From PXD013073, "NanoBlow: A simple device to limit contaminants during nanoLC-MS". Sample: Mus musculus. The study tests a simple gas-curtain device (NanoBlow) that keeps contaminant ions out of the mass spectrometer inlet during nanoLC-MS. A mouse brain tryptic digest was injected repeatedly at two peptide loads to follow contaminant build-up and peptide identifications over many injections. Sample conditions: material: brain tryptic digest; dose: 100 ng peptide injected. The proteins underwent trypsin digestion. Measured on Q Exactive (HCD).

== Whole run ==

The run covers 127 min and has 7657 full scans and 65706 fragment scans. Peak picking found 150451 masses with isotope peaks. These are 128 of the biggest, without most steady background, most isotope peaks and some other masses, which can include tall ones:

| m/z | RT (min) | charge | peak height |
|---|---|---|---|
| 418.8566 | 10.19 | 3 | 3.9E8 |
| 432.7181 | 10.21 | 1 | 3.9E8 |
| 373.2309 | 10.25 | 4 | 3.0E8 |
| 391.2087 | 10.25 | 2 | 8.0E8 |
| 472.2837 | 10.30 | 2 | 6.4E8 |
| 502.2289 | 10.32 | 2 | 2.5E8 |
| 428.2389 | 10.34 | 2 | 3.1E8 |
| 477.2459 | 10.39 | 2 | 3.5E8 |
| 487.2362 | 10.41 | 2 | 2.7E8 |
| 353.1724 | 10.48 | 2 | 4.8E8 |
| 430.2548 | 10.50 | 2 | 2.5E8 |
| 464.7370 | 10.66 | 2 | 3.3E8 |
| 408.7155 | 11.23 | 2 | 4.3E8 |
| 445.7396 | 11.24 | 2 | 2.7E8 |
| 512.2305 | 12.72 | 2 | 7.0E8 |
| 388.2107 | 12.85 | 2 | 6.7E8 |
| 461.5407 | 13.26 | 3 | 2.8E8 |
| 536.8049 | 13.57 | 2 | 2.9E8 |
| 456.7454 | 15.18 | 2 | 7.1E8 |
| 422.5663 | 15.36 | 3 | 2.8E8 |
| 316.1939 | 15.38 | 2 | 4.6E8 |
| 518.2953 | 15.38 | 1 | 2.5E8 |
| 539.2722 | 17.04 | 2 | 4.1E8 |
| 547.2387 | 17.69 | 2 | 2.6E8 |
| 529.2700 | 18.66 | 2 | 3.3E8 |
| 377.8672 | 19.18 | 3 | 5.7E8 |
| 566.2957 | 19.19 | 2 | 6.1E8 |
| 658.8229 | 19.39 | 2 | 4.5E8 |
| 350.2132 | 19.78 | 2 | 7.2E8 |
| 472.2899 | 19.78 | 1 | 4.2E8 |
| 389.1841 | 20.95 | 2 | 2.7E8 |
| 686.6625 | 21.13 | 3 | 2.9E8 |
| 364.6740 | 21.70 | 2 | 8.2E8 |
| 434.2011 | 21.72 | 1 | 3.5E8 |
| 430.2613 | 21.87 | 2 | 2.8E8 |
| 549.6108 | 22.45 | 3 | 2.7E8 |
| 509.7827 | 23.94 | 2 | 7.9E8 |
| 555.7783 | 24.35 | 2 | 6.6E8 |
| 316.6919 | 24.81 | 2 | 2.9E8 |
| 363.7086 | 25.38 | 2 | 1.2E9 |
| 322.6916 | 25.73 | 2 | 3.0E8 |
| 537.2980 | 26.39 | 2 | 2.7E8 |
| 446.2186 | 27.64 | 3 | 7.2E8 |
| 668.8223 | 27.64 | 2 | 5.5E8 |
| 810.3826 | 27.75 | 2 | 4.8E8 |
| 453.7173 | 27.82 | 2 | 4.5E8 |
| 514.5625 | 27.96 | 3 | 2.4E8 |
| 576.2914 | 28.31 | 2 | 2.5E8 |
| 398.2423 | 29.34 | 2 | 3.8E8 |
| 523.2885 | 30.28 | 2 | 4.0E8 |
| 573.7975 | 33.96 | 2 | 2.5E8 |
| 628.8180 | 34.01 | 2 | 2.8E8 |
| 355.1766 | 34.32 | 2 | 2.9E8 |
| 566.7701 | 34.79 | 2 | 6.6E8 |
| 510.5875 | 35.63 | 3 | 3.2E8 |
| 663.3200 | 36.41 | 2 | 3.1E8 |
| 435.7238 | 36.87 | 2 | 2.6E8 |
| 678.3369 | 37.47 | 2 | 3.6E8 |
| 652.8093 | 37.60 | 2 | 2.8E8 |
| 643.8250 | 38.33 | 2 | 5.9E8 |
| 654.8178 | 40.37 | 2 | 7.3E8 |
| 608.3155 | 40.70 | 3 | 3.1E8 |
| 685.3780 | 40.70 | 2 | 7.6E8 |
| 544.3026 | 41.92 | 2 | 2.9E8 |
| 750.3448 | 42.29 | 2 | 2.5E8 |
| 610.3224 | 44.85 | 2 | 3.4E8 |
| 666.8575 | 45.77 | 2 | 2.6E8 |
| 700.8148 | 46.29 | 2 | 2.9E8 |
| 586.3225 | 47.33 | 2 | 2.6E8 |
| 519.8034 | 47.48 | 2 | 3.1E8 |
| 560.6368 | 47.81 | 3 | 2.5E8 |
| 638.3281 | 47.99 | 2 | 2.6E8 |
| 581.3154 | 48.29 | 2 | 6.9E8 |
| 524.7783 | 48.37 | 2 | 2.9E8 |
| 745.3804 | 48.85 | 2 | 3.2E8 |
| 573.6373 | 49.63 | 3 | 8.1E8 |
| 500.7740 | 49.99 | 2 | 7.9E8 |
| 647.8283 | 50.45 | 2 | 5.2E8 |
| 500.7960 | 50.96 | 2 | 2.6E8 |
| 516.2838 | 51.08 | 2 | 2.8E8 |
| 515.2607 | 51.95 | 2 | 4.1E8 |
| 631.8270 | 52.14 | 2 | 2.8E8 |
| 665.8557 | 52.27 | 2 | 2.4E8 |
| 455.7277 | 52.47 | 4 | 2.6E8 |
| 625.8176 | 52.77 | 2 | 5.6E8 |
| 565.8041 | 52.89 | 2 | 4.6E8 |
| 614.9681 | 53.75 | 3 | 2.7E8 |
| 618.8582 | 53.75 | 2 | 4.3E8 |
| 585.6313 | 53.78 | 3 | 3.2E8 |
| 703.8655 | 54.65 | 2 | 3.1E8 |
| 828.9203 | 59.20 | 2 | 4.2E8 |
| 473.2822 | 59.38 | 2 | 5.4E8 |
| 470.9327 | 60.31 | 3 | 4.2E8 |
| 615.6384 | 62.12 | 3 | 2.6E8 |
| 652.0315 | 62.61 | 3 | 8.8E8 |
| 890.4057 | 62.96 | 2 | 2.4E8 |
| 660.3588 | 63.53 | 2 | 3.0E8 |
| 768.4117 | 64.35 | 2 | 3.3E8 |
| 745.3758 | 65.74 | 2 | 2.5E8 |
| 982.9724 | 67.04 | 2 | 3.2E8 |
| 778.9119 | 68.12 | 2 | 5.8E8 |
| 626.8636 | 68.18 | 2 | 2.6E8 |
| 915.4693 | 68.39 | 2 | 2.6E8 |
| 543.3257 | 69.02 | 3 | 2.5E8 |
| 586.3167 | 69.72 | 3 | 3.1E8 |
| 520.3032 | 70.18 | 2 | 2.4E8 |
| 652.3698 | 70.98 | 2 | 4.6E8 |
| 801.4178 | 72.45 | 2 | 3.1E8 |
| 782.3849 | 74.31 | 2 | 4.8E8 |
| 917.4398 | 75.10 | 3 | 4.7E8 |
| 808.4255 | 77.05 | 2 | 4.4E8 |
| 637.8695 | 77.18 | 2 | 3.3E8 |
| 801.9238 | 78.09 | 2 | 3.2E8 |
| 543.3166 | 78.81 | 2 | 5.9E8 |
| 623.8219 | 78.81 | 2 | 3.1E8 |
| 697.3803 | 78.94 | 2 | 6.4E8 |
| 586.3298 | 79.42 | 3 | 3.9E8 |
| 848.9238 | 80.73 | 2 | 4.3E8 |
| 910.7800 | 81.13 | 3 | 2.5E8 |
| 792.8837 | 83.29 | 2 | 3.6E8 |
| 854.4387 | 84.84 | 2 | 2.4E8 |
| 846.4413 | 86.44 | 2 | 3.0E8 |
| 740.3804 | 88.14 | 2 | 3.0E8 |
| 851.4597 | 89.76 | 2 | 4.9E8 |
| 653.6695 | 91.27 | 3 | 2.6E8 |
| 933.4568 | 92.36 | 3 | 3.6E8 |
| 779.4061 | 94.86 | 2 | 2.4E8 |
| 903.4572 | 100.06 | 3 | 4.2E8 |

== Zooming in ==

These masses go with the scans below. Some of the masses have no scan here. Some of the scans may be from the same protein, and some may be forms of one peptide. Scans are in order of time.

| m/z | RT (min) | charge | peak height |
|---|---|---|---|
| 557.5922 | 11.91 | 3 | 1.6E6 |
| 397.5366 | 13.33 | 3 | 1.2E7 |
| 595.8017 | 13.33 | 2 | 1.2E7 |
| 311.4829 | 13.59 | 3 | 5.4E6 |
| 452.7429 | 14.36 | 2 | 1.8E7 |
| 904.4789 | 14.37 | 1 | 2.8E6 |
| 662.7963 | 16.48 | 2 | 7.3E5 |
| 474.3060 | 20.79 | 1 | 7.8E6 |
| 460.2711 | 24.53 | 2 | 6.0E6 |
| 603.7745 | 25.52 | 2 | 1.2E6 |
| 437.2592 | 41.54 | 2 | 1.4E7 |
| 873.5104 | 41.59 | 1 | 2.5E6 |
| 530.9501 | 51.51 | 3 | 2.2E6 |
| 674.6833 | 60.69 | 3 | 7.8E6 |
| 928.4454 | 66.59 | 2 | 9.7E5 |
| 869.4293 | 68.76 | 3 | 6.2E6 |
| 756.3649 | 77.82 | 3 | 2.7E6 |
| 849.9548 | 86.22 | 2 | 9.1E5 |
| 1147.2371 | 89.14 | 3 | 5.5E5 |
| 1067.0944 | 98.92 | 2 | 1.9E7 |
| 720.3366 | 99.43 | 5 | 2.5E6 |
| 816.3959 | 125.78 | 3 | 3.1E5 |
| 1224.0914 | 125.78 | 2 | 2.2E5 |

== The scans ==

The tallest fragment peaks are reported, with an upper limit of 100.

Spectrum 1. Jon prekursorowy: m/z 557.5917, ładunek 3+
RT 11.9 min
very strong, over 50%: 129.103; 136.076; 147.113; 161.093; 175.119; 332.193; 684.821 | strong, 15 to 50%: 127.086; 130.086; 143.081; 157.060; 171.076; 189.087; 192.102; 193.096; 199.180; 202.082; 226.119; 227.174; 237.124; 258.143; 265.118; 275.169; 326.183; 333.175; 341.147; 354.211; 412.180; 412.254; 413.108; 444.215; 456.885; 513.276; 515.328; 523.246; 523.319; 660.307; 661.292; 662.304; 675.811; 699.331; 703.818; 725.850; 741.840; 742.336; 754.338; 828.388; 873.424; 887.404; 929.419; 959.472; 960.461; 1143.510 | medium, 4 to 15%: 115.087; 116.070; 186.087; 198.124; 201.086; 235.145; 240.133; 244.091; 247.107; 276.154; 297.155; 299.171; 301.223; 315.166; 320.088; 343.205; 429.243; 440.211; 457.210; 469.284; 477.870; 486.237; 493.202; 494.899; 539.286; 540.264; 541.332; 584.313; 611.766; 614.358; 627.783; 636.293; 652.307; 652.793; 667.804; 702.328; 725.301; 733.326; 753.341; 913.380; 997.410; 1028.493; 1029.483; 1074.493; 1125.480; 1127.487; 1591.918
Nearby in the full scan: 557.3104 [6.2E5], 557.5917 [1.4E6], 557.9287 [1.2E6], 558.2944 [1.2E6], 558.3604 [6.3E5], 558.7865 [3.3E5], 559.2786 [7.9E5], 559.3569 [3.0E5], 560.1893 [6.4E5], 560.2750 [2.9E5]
Matched peaks: 129.103 -> y1-H2O, 130.086 -> y1-NH3, 147.113 -> y1, 161.093 -> a2, 171.076 -> b2-H2O, 189.087 -> b2, 198.124 -> y3-NH3^2+, 235.145 -> y4^2+, 440.211 -> internal-PQDV, 456.885 -> y12^3+, 469.284 -> y4, 494.899 -> y13^3+, 584.313 -> y5, 627.783 -> y11-NH3^2+, 636.293 -> y11^2+, 675.811 -> y12-H2O^2+, 684.821 -> y12^2+, 699.331 -> y6, 725.301 -> b7-NH3, 733.326 -> y13-NH3^2+, 741.840 -> y13^2+, 742.336 -> b7, 828.388 -> y7, 929.419 -> y8, 1028.493 -> y9, 1143.510 -> y10
Top hit: TSNPQDVTEDDGHKK, probability 0.99

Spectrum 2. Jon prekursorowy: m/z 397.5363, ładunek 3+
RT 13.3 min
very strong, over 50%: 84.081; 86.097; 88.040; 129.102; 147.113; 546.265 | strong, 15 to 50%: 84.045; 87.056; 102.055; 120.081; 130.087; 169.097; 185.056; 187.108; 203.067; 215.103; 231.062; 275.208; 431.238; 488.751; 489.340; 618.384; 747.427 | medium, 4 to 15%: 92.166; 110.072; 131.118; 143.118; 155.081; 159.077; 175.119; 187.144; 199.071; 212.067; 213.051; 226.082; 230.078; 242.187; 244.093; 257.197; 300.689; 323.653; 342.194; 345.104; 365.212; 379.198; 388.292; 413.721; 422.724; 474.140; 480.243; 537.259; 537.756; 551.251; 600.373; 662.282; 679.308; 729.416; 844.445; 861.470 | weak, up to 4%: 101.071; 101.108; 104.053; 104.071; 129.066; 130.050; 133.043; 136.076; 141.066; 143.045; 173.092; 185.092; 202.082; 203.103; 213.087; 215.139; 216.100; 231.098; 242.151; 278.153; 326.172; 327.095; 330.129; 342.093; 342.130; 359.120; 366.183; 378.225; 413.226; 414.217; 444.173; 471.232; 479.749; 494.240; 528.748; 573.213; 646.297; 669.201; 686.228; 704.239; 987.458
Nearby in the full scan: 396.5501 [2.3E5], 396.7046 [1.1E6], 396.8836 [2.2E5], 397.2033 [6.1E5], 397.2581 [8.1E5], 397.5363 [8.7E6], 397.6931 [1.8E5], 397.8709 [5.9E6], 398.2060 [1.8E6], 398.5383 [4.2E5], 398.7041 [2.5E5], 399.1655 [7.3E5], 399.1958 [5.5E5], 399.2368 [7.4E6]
Matched peaks: 84.045 -> immonium E-H2O, 84.081 -> immonium K-NH3, 86.097 -> immonium L/I, 87.056 -> immonium N, 88.040 -> immonium D, 101.108 -> immonium K, 102.055 -> immonium E, 129.102 -> y1-H2O, 130.087 -> y1-NH3, 147.113 -> y1, 187.108 -> a2, 187.144 -> internal-TI-CO, 202.082 -> internal-DN-CO, 203.067 -> internal-DD-CO, 203.103 -> internal-ET-CO, 213.087 -> internal-ET-H2O, 215.103 -> b2, 215.139 -> internal-TI, 216.100 -> internal-NE-CO, 226.082 -> internal-NE-H2O, 230.078 -> internal-DN, 231.062 -> internal-DD, 231.098 -> internal-ET, 242.187 -> internal-IK, 244.093 -> internal-NE, 257.197 -> y2-H2O, 275.208 -> y2, 300.689 -> y5-H2O^2+, 326.172 -> y8^3+, 330.129 -> b3, 345.104 -> internal-DDN, 359.120 -> internal-DNE, 365.212 -> y6-H2O^2+, 388.292 -> y3, 422.724 -> y7-NH3^2+, 431.238 -> y7^2+, 444.173 -> b4, 479.749 -> y8-H2O^2+, 480.243 -> y8-NH3^2+, 488.751 -> y8^2+, 489.340 -> y4, 537.259 -> y9-H2O^2+, 537.756 -> y9-NH3^2+, 546.265 -> y9^2+, 573.213 -> b5, 600.373 -> y5-H2O, 618.384 -> y5, 729.416 -> y6-H2O, 747.427 -> y6, 844.445 -> y7-NH3, 861.470 -> y7
Top hit: VDDNEETIKK, probability 0.99

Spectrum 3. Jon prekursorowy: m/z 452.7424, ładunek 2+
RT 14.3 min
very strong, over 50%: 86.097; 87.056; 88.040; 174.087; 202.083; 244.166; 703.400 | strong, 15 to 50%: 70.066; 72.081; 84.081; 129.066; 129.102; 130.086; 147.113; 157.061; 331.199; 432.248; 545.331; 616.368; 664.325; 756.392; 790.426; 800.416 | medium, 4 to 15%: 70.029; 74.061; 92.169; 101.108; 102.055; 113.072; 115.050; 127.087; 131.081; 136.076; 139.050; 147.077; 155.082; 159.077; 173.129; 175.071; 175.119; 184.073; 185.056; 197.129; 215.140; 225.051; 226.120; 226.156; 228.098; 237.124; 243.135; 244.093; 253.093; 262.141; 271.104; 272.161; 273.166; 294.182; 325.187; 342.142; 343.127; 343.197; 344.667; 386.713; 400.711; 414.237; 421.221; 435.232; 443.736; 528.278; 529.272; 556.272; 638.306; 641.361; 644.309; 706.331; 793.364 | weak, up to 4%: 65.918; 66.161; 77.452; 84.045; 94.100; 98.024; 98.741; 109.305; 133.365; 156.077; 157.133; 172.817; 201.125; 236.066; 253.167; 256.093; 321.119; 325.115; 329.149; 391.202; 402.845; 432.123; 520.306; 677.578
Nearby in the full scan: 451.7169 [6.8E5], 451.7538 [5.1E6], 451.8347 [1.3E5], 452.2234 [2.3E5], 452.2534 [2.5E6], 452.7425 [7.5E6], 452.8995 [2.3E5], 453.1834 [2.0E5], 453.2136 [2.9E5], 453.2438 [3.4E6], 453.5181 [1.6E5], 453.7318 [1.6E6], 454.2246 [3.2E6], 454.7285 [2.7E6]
Matched peaks: 70.066 -> immonium P, 74.061 -> immonium T, 84.081 -> immonium K-NH3, 86.097 -> immonium L/I, 87.056 -> a1, 101.108 -> immonium K, 129.102 -> y1-H2O, 130.086 -> y1-NH3, 131.081 -> internal-SA-CO, 147.077 -> internal-SS-CO, 147.113 -> y1, 157.061 -> internal-SS-H2O, 159.077 -> internal-SA, 174.087 -> a2, 175.071 -> internal-SS, 184.073 -> b2-H2O, 185.056 -> b2-NH3, 197.129 -> internal-IT-H2O, 202.083 -> b2, 215.140 -> internal-IT, 226.156 -> y2-H2O, 244.166 -> y2, 271.104 -> b3-H2O, 272.161 -> internal-SAI, 273.166 -> y5^2+, 331.199 -> y3, 342.142 -> b4-H2O, 343.127 -> b4-NH3, 343.197 -> y7-H2O^2+, 386.713 -> y8-H2O^2+, 414.237 -> y4-H2O, 432.248 -> y4, 443.736 -> precursor-H2O^2+, 545.331 -> y5, 556.272 -> b6-H2O, 616.368 -> y6, 703.400 -> y7, 790.426 -> y8
Top hit: NSSAITSPK, probability 0.99

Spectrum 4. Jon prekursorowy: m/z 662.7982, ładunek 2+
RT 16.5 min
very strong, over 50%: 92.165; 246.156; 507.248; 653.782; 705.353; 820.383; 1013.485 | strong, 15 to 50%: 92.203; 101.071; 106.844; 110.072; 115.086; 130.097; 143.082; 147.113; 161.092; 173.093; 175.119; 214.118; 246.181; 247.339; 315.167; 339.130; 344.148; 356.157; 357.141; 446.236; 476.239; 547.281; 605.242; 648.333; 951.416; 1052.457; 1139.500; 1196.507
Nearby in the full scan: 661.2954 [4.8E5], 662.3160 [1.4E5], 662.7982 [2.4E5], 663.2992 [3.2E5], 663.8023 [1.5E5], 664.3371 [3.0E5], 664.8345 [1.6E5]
Matched peaks: 101.071 -> a1, 173.093 -> internal-TA, 175.119 -> y1, 246.156 -> y2, 356.157 -> b4-H2O, 357.141 -> b4-NH3, 446.236 -> y4, 547.281 -> y5, 648.333 -> y6, 653.782 -> precursor-H2O^2+, 705.353 -> y7, 820.383 -> y8, 951.416 -> y9, 1052.457 -> y10, 1139.500 -> y11, 1196.507 -> y12
Top hit: QGSTMDGTTAEAR, probability 0.99

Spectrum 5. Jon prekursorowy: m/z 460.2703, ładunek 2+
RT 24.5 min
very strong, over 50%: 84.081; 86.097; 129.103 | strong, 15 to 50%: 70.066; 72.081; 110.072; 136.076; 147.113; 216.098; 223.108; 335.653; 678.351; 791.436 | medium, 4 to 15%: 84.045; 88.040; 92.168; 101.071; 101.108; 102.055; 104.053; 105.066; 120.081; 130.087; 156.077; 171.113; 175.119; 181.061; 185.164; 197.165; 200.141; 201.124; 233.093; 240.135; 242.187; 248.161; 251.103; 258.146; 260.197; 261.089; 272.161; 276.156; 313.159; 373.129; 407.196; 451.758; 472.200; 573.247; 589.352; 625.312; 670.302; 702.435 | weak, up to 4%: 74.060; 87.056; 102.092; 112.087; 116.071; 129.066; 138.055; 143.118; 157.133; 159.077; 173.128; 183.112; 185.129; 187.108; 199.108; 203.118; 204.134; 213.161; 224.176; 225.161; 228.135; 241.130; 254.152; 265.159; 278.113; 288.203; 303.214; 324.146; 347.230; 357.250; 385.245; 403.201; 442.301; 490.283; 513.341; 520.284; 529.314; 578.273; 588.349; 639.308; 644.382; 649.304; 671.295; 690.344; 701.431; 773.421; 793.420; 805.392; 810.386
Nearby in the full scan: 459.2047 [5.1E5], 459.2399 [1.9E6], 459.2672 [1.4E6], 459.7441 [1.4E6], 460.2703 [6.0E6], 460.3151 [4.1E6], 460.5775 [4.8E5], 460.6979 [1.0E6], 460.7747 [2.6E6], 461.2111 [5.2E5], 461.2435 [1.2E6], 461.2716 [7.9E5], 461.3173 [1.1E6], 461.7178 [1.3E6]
Matched peaks: 84.045 -> immonium E-H2O, 84.081 -> immonium K-NH3, 86.097 -> immonium L/I, 101.108 -> a1, 102.055 -> immonium E, 104.053 -> immonium M, 129.103 -> y1-H2O, 130.087 -> y1-NH3, 147.113 -> y1, 224.176 -> b2-H2O, 225.161 -> b2-NH3, 242.187 -> b2, 254.152 -> internal-LSA-H2O, 258.146 -> y2-H2O, 272.161 -> internal-LSA, 276.156 -> y2, 385.245 -> internal-LSAI, 403.201 -> internal-SAIM, 407.196 -> y3, 451.758 -> precursor-NH3^2+, 513.341 -> b5, 520.284 -> y4, 644.382 -> b6, 678.351 -> y6, 773.421 -> b7, 791.436 -> y7
Top hit: KLSAIMEK, probability 0.99

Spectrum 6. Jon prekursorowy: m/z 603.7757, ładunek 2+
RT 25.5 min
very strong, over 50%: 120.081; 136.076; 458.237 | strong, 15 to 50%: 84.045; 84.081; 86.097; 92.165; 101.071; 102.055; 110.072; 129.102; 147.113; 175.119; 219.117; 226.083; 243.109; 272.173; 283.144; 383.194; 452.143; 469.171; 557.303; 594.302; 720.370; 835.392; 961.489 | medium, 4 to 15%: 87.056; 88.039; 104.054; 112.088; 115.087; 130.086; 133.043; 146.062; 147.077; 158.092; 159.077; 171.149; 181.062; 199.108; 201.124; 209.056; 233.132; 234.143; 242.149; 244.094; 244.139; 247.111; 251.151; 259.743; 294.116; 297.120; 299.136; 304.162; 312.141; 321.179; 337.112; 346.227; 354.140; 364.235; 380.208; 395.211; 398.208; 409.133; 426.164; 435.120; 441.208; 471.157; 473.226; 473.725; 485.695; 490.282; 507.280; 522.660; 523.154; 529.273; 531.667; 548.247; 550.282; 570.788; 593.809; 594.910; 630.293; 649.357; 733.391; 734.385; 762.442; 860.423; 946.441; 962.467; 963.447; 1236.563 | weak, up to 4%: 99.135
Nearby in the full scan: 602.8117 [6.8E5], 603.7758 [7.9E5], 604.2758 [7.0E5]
Matched peaks: 84.045 -> immonium E-H2O, 87.056 -> immonium N, 88.039 -> immonium D, 101.071 -> immonium Q, 102.055 -> a1, 112.088 -> immonium R-NH3, 136.076 -> immonium Y, 158.092 -> y1-NH3, 175.119 -> y1, 226.083 -> b2-H2O, 244.094 -> b2, 304.162 -> y2, 354.140 -> b3-H2O, 383.194 -> internal-VPGE, 441.208 -> y4-NH3, 458.237 -> y4, 469.171 -> b4-H2O, 473.226 -> y8-H2O^2+, 473.725 -> y8-NH3^2+, 557.303 -> y5, 720.370 -> y6, 835.392 -> y7, 946.441 -> y8-NH3, 963.447 -> y8
Top hit: ENQDYVPGER, probability 0.99

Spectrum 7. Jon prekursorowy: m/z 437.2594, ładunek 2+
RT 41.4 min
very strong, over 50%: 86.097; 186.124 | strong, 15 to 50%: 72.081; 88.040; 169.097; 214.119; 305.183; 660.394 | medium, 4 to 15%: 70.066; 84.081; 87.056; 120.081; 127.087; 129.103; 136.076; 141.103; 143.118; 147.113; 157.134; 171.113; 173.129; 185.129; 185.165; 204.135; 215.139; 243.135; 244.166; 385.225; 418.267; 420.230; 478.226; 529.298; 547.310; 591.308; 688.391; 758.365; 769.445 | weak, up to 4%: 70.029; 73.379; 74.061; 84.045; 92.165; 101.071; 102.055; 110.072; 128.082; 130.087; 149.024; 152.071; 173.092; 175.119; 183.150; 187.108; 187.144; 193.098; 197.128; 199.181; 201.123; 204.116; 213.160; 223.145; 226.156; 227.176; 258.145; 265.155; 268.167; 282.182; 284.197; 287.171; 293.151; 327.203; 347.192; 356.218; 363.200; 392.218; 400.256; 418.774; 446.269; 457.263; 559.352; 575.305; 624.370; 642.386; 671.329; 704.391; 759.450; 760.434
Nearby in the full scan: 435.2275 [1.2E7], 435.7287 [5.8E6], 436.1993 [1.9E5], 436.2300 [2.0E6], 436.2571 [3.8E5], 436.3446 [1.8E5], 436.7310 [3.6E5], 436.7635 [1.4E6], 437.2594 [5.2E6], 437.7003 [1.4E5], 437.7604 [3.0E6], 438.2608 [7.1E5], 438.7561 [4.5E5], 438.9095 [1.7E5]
Matched peaks: 72.081 -> immonium V, 74.061 -> immonium T, 84.045 -> immonium E-H2O, 84.081 -> immonium K-NH3, 86.097 -> immonium L/I, 87.056 -> a1, 102.055 -> immonium E, 129.103 -> y1-H2O, 130.087 -> y1-NH3, 147.113 -> y1, 185.165 -> internal-VL-CO, 186.124 -> a2, 187.108 -> y2-NH3, 187.144 -> internal-LT-CO, 197.128 -> internal-LT-H2O, 201.123 -> y4-NH3^2+, 204.135 -> y2, 213.160 -> internal-VL, 214.119 -> b2, 215.139 -> internal-LT, 243.135 -> internal-LE, 265.155 -> y5-H2O^2+, 287.171 -> y3-H2O, 305.183 -> y3, 327.203 -> b3, 356.218 -> internal-LEL, 400.256 -> y4-H2O, 418.267 -> y4, 457.263 -> internal-LELT, 529.298 -> y5-H2O, 547.310 -> y5, 642.386 -> y6-H2O, 660.394 -> y6
Top hit: NVLELTGK, probability 0.99

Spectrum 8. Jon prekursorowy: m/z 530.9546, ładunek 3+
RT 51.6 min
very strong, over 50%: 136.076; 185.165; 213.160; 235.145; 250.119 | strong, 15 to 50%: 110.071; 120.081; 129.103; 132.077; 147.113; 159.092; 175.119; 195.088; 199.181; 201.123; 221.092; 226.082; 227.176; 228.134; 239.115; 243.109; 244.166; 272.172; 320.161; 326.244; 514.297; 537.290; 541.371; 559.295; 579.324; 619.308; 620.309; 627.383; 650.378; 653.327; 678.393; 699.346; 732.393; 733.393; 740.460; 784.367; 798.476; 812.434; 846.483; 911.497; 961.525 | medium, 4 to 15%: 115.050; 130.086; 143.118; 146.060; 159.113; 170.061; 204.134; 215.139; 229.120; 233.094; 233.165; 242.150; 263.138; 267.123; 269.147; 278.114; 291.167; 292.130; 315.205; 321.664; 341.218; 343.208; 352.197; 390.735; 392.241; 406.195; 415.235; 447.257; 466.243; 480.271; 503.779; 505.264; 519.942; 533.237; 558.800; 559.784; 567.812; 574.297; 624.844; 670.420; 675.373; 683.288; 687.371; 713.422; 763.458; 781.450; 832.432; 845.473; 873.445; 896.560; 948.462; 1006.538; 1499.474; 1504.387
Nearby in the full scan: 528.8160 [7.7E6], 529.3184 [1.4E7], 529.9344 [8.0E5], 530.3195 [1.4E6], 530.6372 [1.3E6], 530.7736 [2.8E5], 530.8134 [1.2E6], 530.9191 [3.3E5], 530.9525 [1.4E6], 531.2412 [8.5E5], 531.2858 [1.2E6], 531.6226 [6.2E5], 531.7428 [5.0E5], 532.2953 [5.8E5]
Matched peaks: 110.071 -> immonium H, 175.119 -> y1, 226.082 -> b2-NH3, 243.109 -> b2, 269.147 -> y5^2+, 272.172 -> y2, 343.208 -> y3, 480.271 -> y4, 503.779 -> y9^2+, 537.290 -> y5, 558.800 -> y10-H2O^2+, 559.295 -> y10-NH3^2+, 567.812 -> y10^2+, 650.378 -> y6, 699.346 -> b6, 763.458 -> y7, 1006.538 -> y9
Top hit: NQTLQNEILGHAPR, probability 0.99

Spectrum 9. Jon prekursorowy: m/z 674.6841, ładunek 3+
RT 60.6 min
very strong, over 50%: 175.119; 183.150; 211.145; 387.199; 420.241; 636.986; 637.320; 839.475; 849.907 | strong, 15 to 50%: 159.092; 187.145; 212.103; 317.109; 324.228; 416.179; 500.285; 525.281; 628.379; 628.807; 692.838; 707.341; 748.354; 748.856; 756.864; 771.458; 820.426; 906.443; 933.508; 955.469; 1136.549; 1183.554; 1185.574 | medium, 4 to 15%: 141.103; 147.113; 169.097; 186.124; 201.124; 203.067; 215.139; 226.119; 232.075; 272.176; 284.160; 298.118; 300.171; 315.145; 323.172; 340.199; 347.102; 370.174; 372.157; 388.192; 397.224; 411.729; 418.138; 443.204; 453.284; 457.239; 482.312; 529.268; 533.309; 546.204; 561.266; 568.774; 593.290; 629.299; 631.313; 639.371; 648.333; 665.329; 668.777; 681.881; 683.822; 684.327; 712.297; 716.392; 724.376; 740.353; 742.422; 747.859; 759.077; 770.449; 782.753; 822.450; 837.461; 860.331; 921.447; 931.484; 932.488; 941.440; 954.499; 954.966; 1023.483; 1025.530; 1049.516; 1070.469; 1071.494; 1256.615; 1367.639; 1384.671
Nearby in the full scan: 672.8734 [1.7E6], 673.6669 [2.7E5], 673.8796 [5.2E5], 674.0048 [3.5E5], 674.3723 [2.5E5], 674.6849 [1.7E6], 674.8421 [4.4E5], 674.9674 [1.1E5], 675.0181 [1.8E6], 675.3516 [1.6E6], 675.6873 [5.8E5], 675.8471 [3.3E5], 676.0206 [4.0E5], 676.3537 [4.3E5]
Matched peaks: 159.092 -> immonium W, 175.119 -> y1, 183.150 -> a2, 211.145 -> b2, 212.103 -> internal-PN, 232.075 -> internal-AC(cam), 272.176 -> internal-LW-CO, 300.171 -> internal-LW, 315.145 -> internal-WQ, 324.228 -> b3, 340.199 -> internal-PNK, 347.102 -> internal-C(cam)AD, 370.174 -> y3-NH3, 387.199 -> y3, 397.224 -> internal-PLW, 411.729 -> y7-NH3^2+, 418.138 -> internal-AC(cam)AD, 420.241 -> y7^2+, 443.204 -> internal-WQQ, 453.284 -> internal-PNKI, 500.285 -> y4, 525.281 -> internal-PLWQ, 593.290 -> y10^2+, 628.379 -> y5, 628.807 -> y11^2+, 636.986 -> y16^3+, 637.320 -> y16^3+ iso1, 683.822 -> y12-H2O^2+, 684.327 -> y12-NH3^2+, 692.838 -> y12^2+, 724.376 -> internal-PLWQQA, 742.422 -> y6, 747.859 -> y13-H2O^2+, 748.354 -> y13-NH3^2+, 748.856 -> y13-NH3^2+ iso1, 756.864 -> y13^2+, 820.426 -> b7-NH3, 822.450 -> y7-NH3, 837.461 -> b7, 839.475 -> y7, 849.907 -> y14^2+, 906.443 -> y15^2+, 954.499 -> y8, 954.966 -> y16^2+, 955.469 -> y16^2+ iso1, 1025.530 -> y9, 1183.554 -> b10, 1185.574 -> y10, 1256.615 -> y11, 1367.639 -> y12-NH3, 1384.671 -> y12
Top hit: LPLWQQAC(cam)ADPNKIPDR, probability 0.99

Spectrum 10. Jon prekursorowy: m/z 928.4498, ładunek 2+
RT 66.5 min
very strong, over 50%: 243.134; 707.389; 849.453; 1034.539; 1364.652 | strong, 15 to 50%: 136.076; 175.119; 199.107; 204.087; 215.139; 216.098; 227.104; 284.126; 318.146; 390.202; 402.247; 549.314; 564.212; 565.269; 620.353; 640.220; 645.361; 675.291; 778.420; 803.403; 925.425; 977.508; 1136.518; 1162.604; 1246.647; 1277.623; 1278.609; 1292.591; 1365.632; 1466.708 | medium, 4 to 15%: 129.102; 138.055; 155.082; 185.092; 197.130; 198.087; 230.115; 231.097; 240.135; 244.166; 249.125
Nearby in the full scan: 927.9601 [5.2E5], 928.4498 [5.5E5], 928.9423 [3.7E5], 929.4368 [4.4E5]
Matched peaks: 175.119 -> y1, 215.139 -> a2, 230.115 -> internal-AAS, 243.134 -> b2, 249.125 -> internal-FT, 390.202 -> b3, 402.247 -> y3, 549.314 -> y4, 620.353 -> y5, 675.291 -> b6-H2O, 707.389 -> y6, 778.420 -> y7, 849.453 -> y8, 977.508 -> y9, 1034.539 -> y10, 1162.604 -> y11, 1277.623 -> y12, 1364.652 -> y13
Top hit: IEFTSDQGQAASAFNIR isolated at M+1, probability 0.80

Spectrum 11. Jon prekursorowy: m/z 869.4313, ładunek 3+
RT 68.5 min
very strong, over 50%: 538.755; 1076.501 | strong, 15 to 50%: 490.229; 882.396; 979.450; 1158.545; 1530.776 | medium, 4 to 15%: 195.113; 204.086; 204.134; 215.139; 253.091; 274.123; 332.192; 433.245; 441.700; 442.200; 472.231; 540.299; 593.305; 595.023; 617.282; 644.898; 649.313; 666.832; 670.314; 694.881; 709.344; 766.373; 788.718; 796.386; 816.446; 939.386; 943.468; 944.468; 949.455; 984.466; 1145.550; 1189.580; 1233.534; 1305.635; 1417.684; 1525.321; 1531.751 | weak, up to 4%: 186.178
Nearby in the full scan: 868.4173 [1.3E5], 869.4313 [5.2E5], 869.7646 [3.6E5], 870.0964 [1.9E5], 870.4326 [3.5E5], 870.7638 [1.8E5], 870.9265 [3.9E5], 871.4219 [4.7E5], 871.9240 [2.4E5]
Matched peaks: 195.113 -> internal-PP, 441.700 -> y8^2+, 442.200 -> y8^2+ iso1, 490.229 -> y9^2+, 538.755 -> y10^2+, 617.282 -> b12^2+, 670.314 -> y6, 709.344 -> b14^2+, 882.396 -> y8, 979.450 -> y9, 1076.501 -> y10, 1189.580 -> y11, 1417.684 -> b14, 1530.776 -> b15
Top hit: SSSTGNLLDKDDLALPPPDYGTSSR, probability 0.90

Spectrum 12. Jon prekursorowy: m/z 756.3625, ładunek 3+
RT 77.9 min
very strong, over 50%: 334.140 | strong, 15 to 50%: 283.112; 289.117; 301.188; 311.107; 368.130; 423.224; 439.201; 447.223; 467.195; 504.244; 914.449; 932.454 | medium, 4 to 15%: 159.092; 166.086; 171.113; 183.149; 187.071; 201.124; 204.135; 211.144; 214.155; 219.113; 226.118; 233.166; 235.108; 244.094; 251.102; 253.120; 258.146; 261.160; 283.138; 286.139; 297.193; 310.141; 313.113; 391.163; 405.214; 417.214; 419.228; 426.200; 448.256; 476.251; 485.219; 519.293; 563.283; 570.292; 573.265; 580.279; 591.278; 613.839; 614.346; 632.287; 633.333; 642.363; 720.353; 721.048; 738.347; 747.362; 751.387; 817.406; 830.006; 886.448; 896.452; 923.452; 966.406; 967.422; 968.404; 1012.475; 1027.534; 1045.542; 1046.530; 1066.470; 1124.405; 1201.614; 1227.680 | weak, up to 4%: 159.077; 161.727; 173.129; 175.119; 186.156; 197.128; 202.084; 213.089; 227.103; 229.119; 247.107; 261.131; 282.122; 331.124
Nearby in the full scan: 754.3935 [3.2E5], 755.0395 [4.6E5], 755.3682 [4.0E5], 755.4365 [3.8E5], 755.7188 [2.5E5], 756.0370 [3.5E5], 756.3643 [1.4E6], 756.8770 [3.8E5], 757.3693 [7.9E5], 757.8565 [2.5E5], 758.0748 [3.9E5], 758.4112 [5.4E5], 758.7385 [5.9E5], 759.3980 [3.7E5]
Matched peaks: -
Top hit: none found

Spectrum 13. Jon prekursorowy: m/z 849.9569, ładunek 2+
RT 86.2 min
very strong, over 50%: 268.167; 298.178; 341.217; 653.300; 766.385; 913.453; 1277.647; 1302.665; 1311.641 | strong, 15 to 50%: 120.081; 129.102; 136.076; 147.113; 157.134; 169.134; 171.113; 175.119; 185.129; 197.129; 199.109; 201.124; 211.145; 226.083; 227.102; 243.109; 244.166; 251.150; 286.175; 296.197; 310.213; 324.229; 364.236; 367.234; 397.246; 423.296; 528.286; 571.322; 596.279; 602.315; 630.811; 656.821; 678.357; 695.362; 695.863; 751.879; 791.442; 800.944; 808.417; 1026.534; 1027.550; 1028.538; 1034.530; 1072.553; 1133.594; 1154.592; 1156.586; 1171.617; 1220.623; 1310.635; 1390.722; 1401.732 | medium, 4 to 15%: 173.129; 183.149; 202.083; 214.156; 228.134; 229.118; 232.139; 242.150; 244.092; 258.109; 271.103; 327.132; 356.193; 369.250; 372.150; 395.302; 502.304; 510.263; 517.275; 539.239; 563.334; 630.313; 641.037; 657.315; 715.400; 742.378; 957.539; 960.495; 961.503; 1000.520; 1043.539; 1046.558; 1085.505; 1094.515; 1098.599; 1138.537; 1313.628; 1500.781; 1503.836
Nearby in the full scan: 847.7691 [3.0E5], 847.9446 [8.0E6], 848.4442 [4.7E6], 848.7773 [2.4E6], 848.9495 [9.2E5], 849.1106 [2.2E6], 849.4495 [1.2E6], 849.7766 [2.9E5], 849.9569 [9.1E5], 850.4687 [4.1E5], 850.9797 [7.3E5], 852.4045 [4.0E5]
Matched peaks: 129.102 -> y1-H2O, 147.113 -> y1, 171.113 -> a2, 199.109 -> b2, 244.166 -> y2, 296.197 -> internal-PVV, 298.178 -> b3, 341.217 -> y3, 369.250 -> a4, 397.246 -> b4, 528.286 -> b5, 602.315 -> y6, 715.400 -> y7, 742.378 -> b7, 957.539 -> y9, 1072.553 -> y10, 1154.592 -> y11-NH3, 1171.617 -> y11, 1302.665 -> y12, 1401.732 -> y13, 1500.781 -> y14
Top hit: TPVVMVDEILSSSPPK, probability 0.99

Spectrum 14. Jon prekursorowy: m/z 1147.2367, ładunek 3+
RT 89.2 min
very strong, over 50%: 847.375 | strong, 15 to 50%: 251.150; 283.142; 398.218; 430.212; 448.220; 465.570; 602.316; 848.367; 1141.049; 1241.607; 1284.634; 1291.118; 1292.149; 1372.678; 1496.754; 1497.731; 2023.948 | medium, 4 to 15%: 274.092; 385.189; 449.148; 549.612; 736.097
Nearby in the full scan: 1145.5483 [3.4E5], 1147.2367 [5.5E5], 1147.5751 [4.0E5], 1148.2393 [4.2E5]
Matched peaks: 283.142 -> b4-H2O, 430.212 -> b5-H2O, 448.220 -> b5, 847.375 -> y7, 1241.607 -> y22^2+, 1284.634 -> y11, 1291.118 -> y23^2+, 1372.678 -> y24^2+, 1496.754 -> y26^2+
Top hit: AASAFFTYVSLN(deam)QEGKPM(ox)PVPQLVPETEDEK, probability 0.30; else AASAFFTYVSLNQ(deam)EGKPM(ox)PVPQLVPETEDEK, probability 0.15

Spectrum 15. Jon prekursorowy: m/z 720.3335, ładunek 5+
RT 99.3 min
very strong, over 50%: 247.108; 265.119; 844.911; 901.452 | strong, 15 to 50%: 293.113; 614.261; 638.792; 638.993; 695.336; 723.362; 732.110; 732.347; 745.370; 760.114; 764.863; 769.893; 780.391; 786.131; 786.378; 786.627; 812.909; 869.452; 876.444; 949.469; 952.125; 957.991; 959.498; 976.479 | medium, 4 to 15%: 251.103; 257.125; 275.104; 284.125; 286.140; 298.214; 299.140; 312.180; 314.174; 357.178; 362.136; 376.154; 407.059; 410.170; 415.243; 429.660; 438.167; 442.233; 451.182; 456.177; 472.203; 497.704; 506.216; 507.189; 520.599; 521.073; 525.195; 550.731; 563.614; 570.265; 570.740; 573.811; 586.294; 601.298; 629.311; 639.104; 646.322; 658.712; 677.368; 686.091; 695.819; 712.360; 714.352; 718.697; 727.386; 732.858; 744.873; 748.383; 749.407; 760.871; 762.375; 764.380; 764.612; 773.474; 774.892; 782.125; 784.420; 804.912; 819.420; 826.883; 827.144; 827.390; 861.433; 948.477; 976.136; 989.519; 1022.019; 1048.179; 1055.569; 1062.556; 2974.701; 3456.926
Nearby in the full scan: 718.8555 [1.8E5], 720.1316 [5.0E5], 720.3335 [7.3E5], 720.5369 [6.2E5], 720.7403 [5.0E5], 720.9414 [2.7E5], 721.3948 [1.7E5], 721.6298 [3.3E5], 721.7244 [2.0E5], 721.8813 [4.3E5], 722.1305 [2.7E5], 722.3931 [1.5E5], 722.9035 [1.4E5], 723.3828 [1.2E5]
Matched peaks: 265.119 -> a2, 275.104 -> b2-H2O, 293.113 -> b2, 312.180 -> y2, 314.174 -> internal-LEA, 438.167 -> b3-H2O, 451.182 -> internal-YSEA, 456.177 -> b3, 520.599 -> y13^3+, 525.195 -> b4-H2O, 563.614 -> y14^3+, 570.265 -> y9^2+, 601.298 -> y15^3+, 638.792 -> y10^2+, 638.993 -> y16^3+, 695.336 -> y11^2+, 744.873 -> y12^2+, 745.370 -> y12^2+ iso1, 780.391 -> y13^2+, 812.909 -> y14-CH4SO^2+, 844.911 -> y14^2+, 869.452 -> y15-CH4SO^2+, 901.452 -> y15^2+, 949.469 -> y16-NH3^2+, 952.125 -> y24^3+, 957.991 -> y16^2+, 1022.019 -> y17^2+
Top hit: EYYSEADASHC(cam)IQQILEAVLHC(cam)HQM(ox)GVVHR isolated at M+1, probability 0.60; else EYYSEADASHC(cam)IQ(deam)QILEAVLHC(cam)HQM(ox)GVVHR, probability 0.20

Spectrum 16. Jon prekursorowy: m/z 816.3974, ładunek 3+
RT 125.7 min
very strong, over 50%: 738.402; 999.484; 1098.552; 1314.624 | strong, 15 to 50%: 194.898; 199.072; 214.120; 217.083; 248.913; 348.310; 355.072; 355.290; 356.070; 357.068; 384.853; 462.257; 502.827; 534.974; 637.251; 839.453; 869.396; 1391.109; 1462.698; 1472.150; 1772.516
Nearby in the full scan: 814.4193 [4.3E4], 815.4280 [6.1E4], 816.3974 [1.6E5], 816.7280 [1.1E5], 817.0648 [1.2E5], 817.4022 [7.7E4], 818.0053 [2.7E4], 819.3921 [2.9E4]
Matched peaks: 199.072 -> internal-DT-H2O, 214.120 -> b2, 217.083 -> internal-DT, 462.257 -> y4, 738.402 -> y6, 839.453 -> y7, 869.396 -> b9-H2O, 999.484 -> y8, 1098.552 -> y9, 1314.624 -> y11
Top hit: VNAEGTVDTVFSEVC(cam)TYLDSLK, probability 0.90

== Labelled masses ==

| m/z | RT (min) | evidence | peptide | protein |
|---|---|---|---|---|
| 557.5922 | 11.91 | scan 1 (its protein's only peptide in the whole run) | TSNPQDVTEDDGHKK | Predicted gene 21985 (Q6P6P5) (rests on one peptide) |
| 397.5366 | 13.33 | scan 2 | VDDNEETIKK | Ak1 |
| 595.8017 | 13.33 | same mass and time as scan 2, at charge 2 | VDDNEETIKK | Ak1 |
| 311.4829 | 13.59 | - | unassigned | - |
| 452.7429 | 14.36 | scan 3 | NSSAITSPK | Camk2b |
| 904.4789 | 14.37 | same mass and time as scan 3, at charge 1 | NSSAITSPK | Camk2b |
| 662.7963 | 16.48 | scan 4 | QGSTMDGTTAEAR | Pdpk1 |
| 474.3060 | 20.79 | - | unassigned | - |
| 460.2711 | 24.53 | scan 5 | KLSAIMEK | Ak1 |
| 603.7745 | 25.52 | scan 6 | ENQDYVPGER | Plxnb1 |
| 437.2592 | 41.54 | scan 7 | NVLELTGK | Gatd3 |
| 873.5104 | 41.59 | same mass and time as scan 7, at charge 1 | NVLELTGK | Gatd3 |
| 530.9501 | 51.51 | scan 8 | NQTLQNEILGHAPR | Sptb |
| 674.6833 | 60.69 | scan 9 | LPLWQQAC(cam)ADPNKIPDR | Baiap2 |
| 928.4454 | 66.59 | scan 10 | IEFTSDQGQAASAFNIR isolated at M+1 (uncertain) | Sez6l, if the peptide is right |
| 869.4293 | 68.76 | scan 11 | SSSTGNLLDKDDLALPPPDYGTSSR | Baiap2 |
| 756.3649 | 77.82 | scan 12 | unassigned | - |
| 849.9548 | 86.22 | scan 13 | TPVVMVDEILSSSPPK | Slc24a4 |
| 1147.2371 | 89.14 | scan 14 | AASAFFTYVSLN(deam)QEGKPM(ox)PVPQLVPETEDEK (only a guess) | Acot7, if the peptide is right |
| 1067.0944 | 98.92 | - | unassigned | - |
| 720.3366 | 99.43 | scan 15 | EYYSEADASHC(cam)IQQILEAVLHC(cam)HQM(ox)GVVHR isolated at M+1 (uncertain) | Camk2b (or a close relative) |
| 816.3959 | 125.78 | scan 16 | VNAEGTVDTVFSEVC(cam)TYLDSLK | Ak1 |
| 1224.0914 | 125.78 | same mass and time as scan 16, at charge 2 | VNAEGTVDTVFSEVC(cam)TYLDSLK | Ak1 |

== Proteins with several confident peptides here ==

- Scans 2, 5 and 16: 3 peptides of Adenylate kinase isoenzyme 1 (Ak1, Q9R0Y5). These scans cover residues 56-63, 139-148 and 173-194 of its 194 residues.
- Scans 3 and 15: 2 peptides of Calcium/calmodulin-dependent protein kinase type II subunit beta (Camk2b, P28652). These scans cover residues 106-135 and 361-369 of its 542 residues. 1 of the peptides could also come from a close relative.
- Scans 9 and 11: 2 peptides of BAR/IMD domain-containing adapter protein 2 (Baiap2, Q8BKX1). These scans cover residues 223-239 and 453-477 of its 535 residues.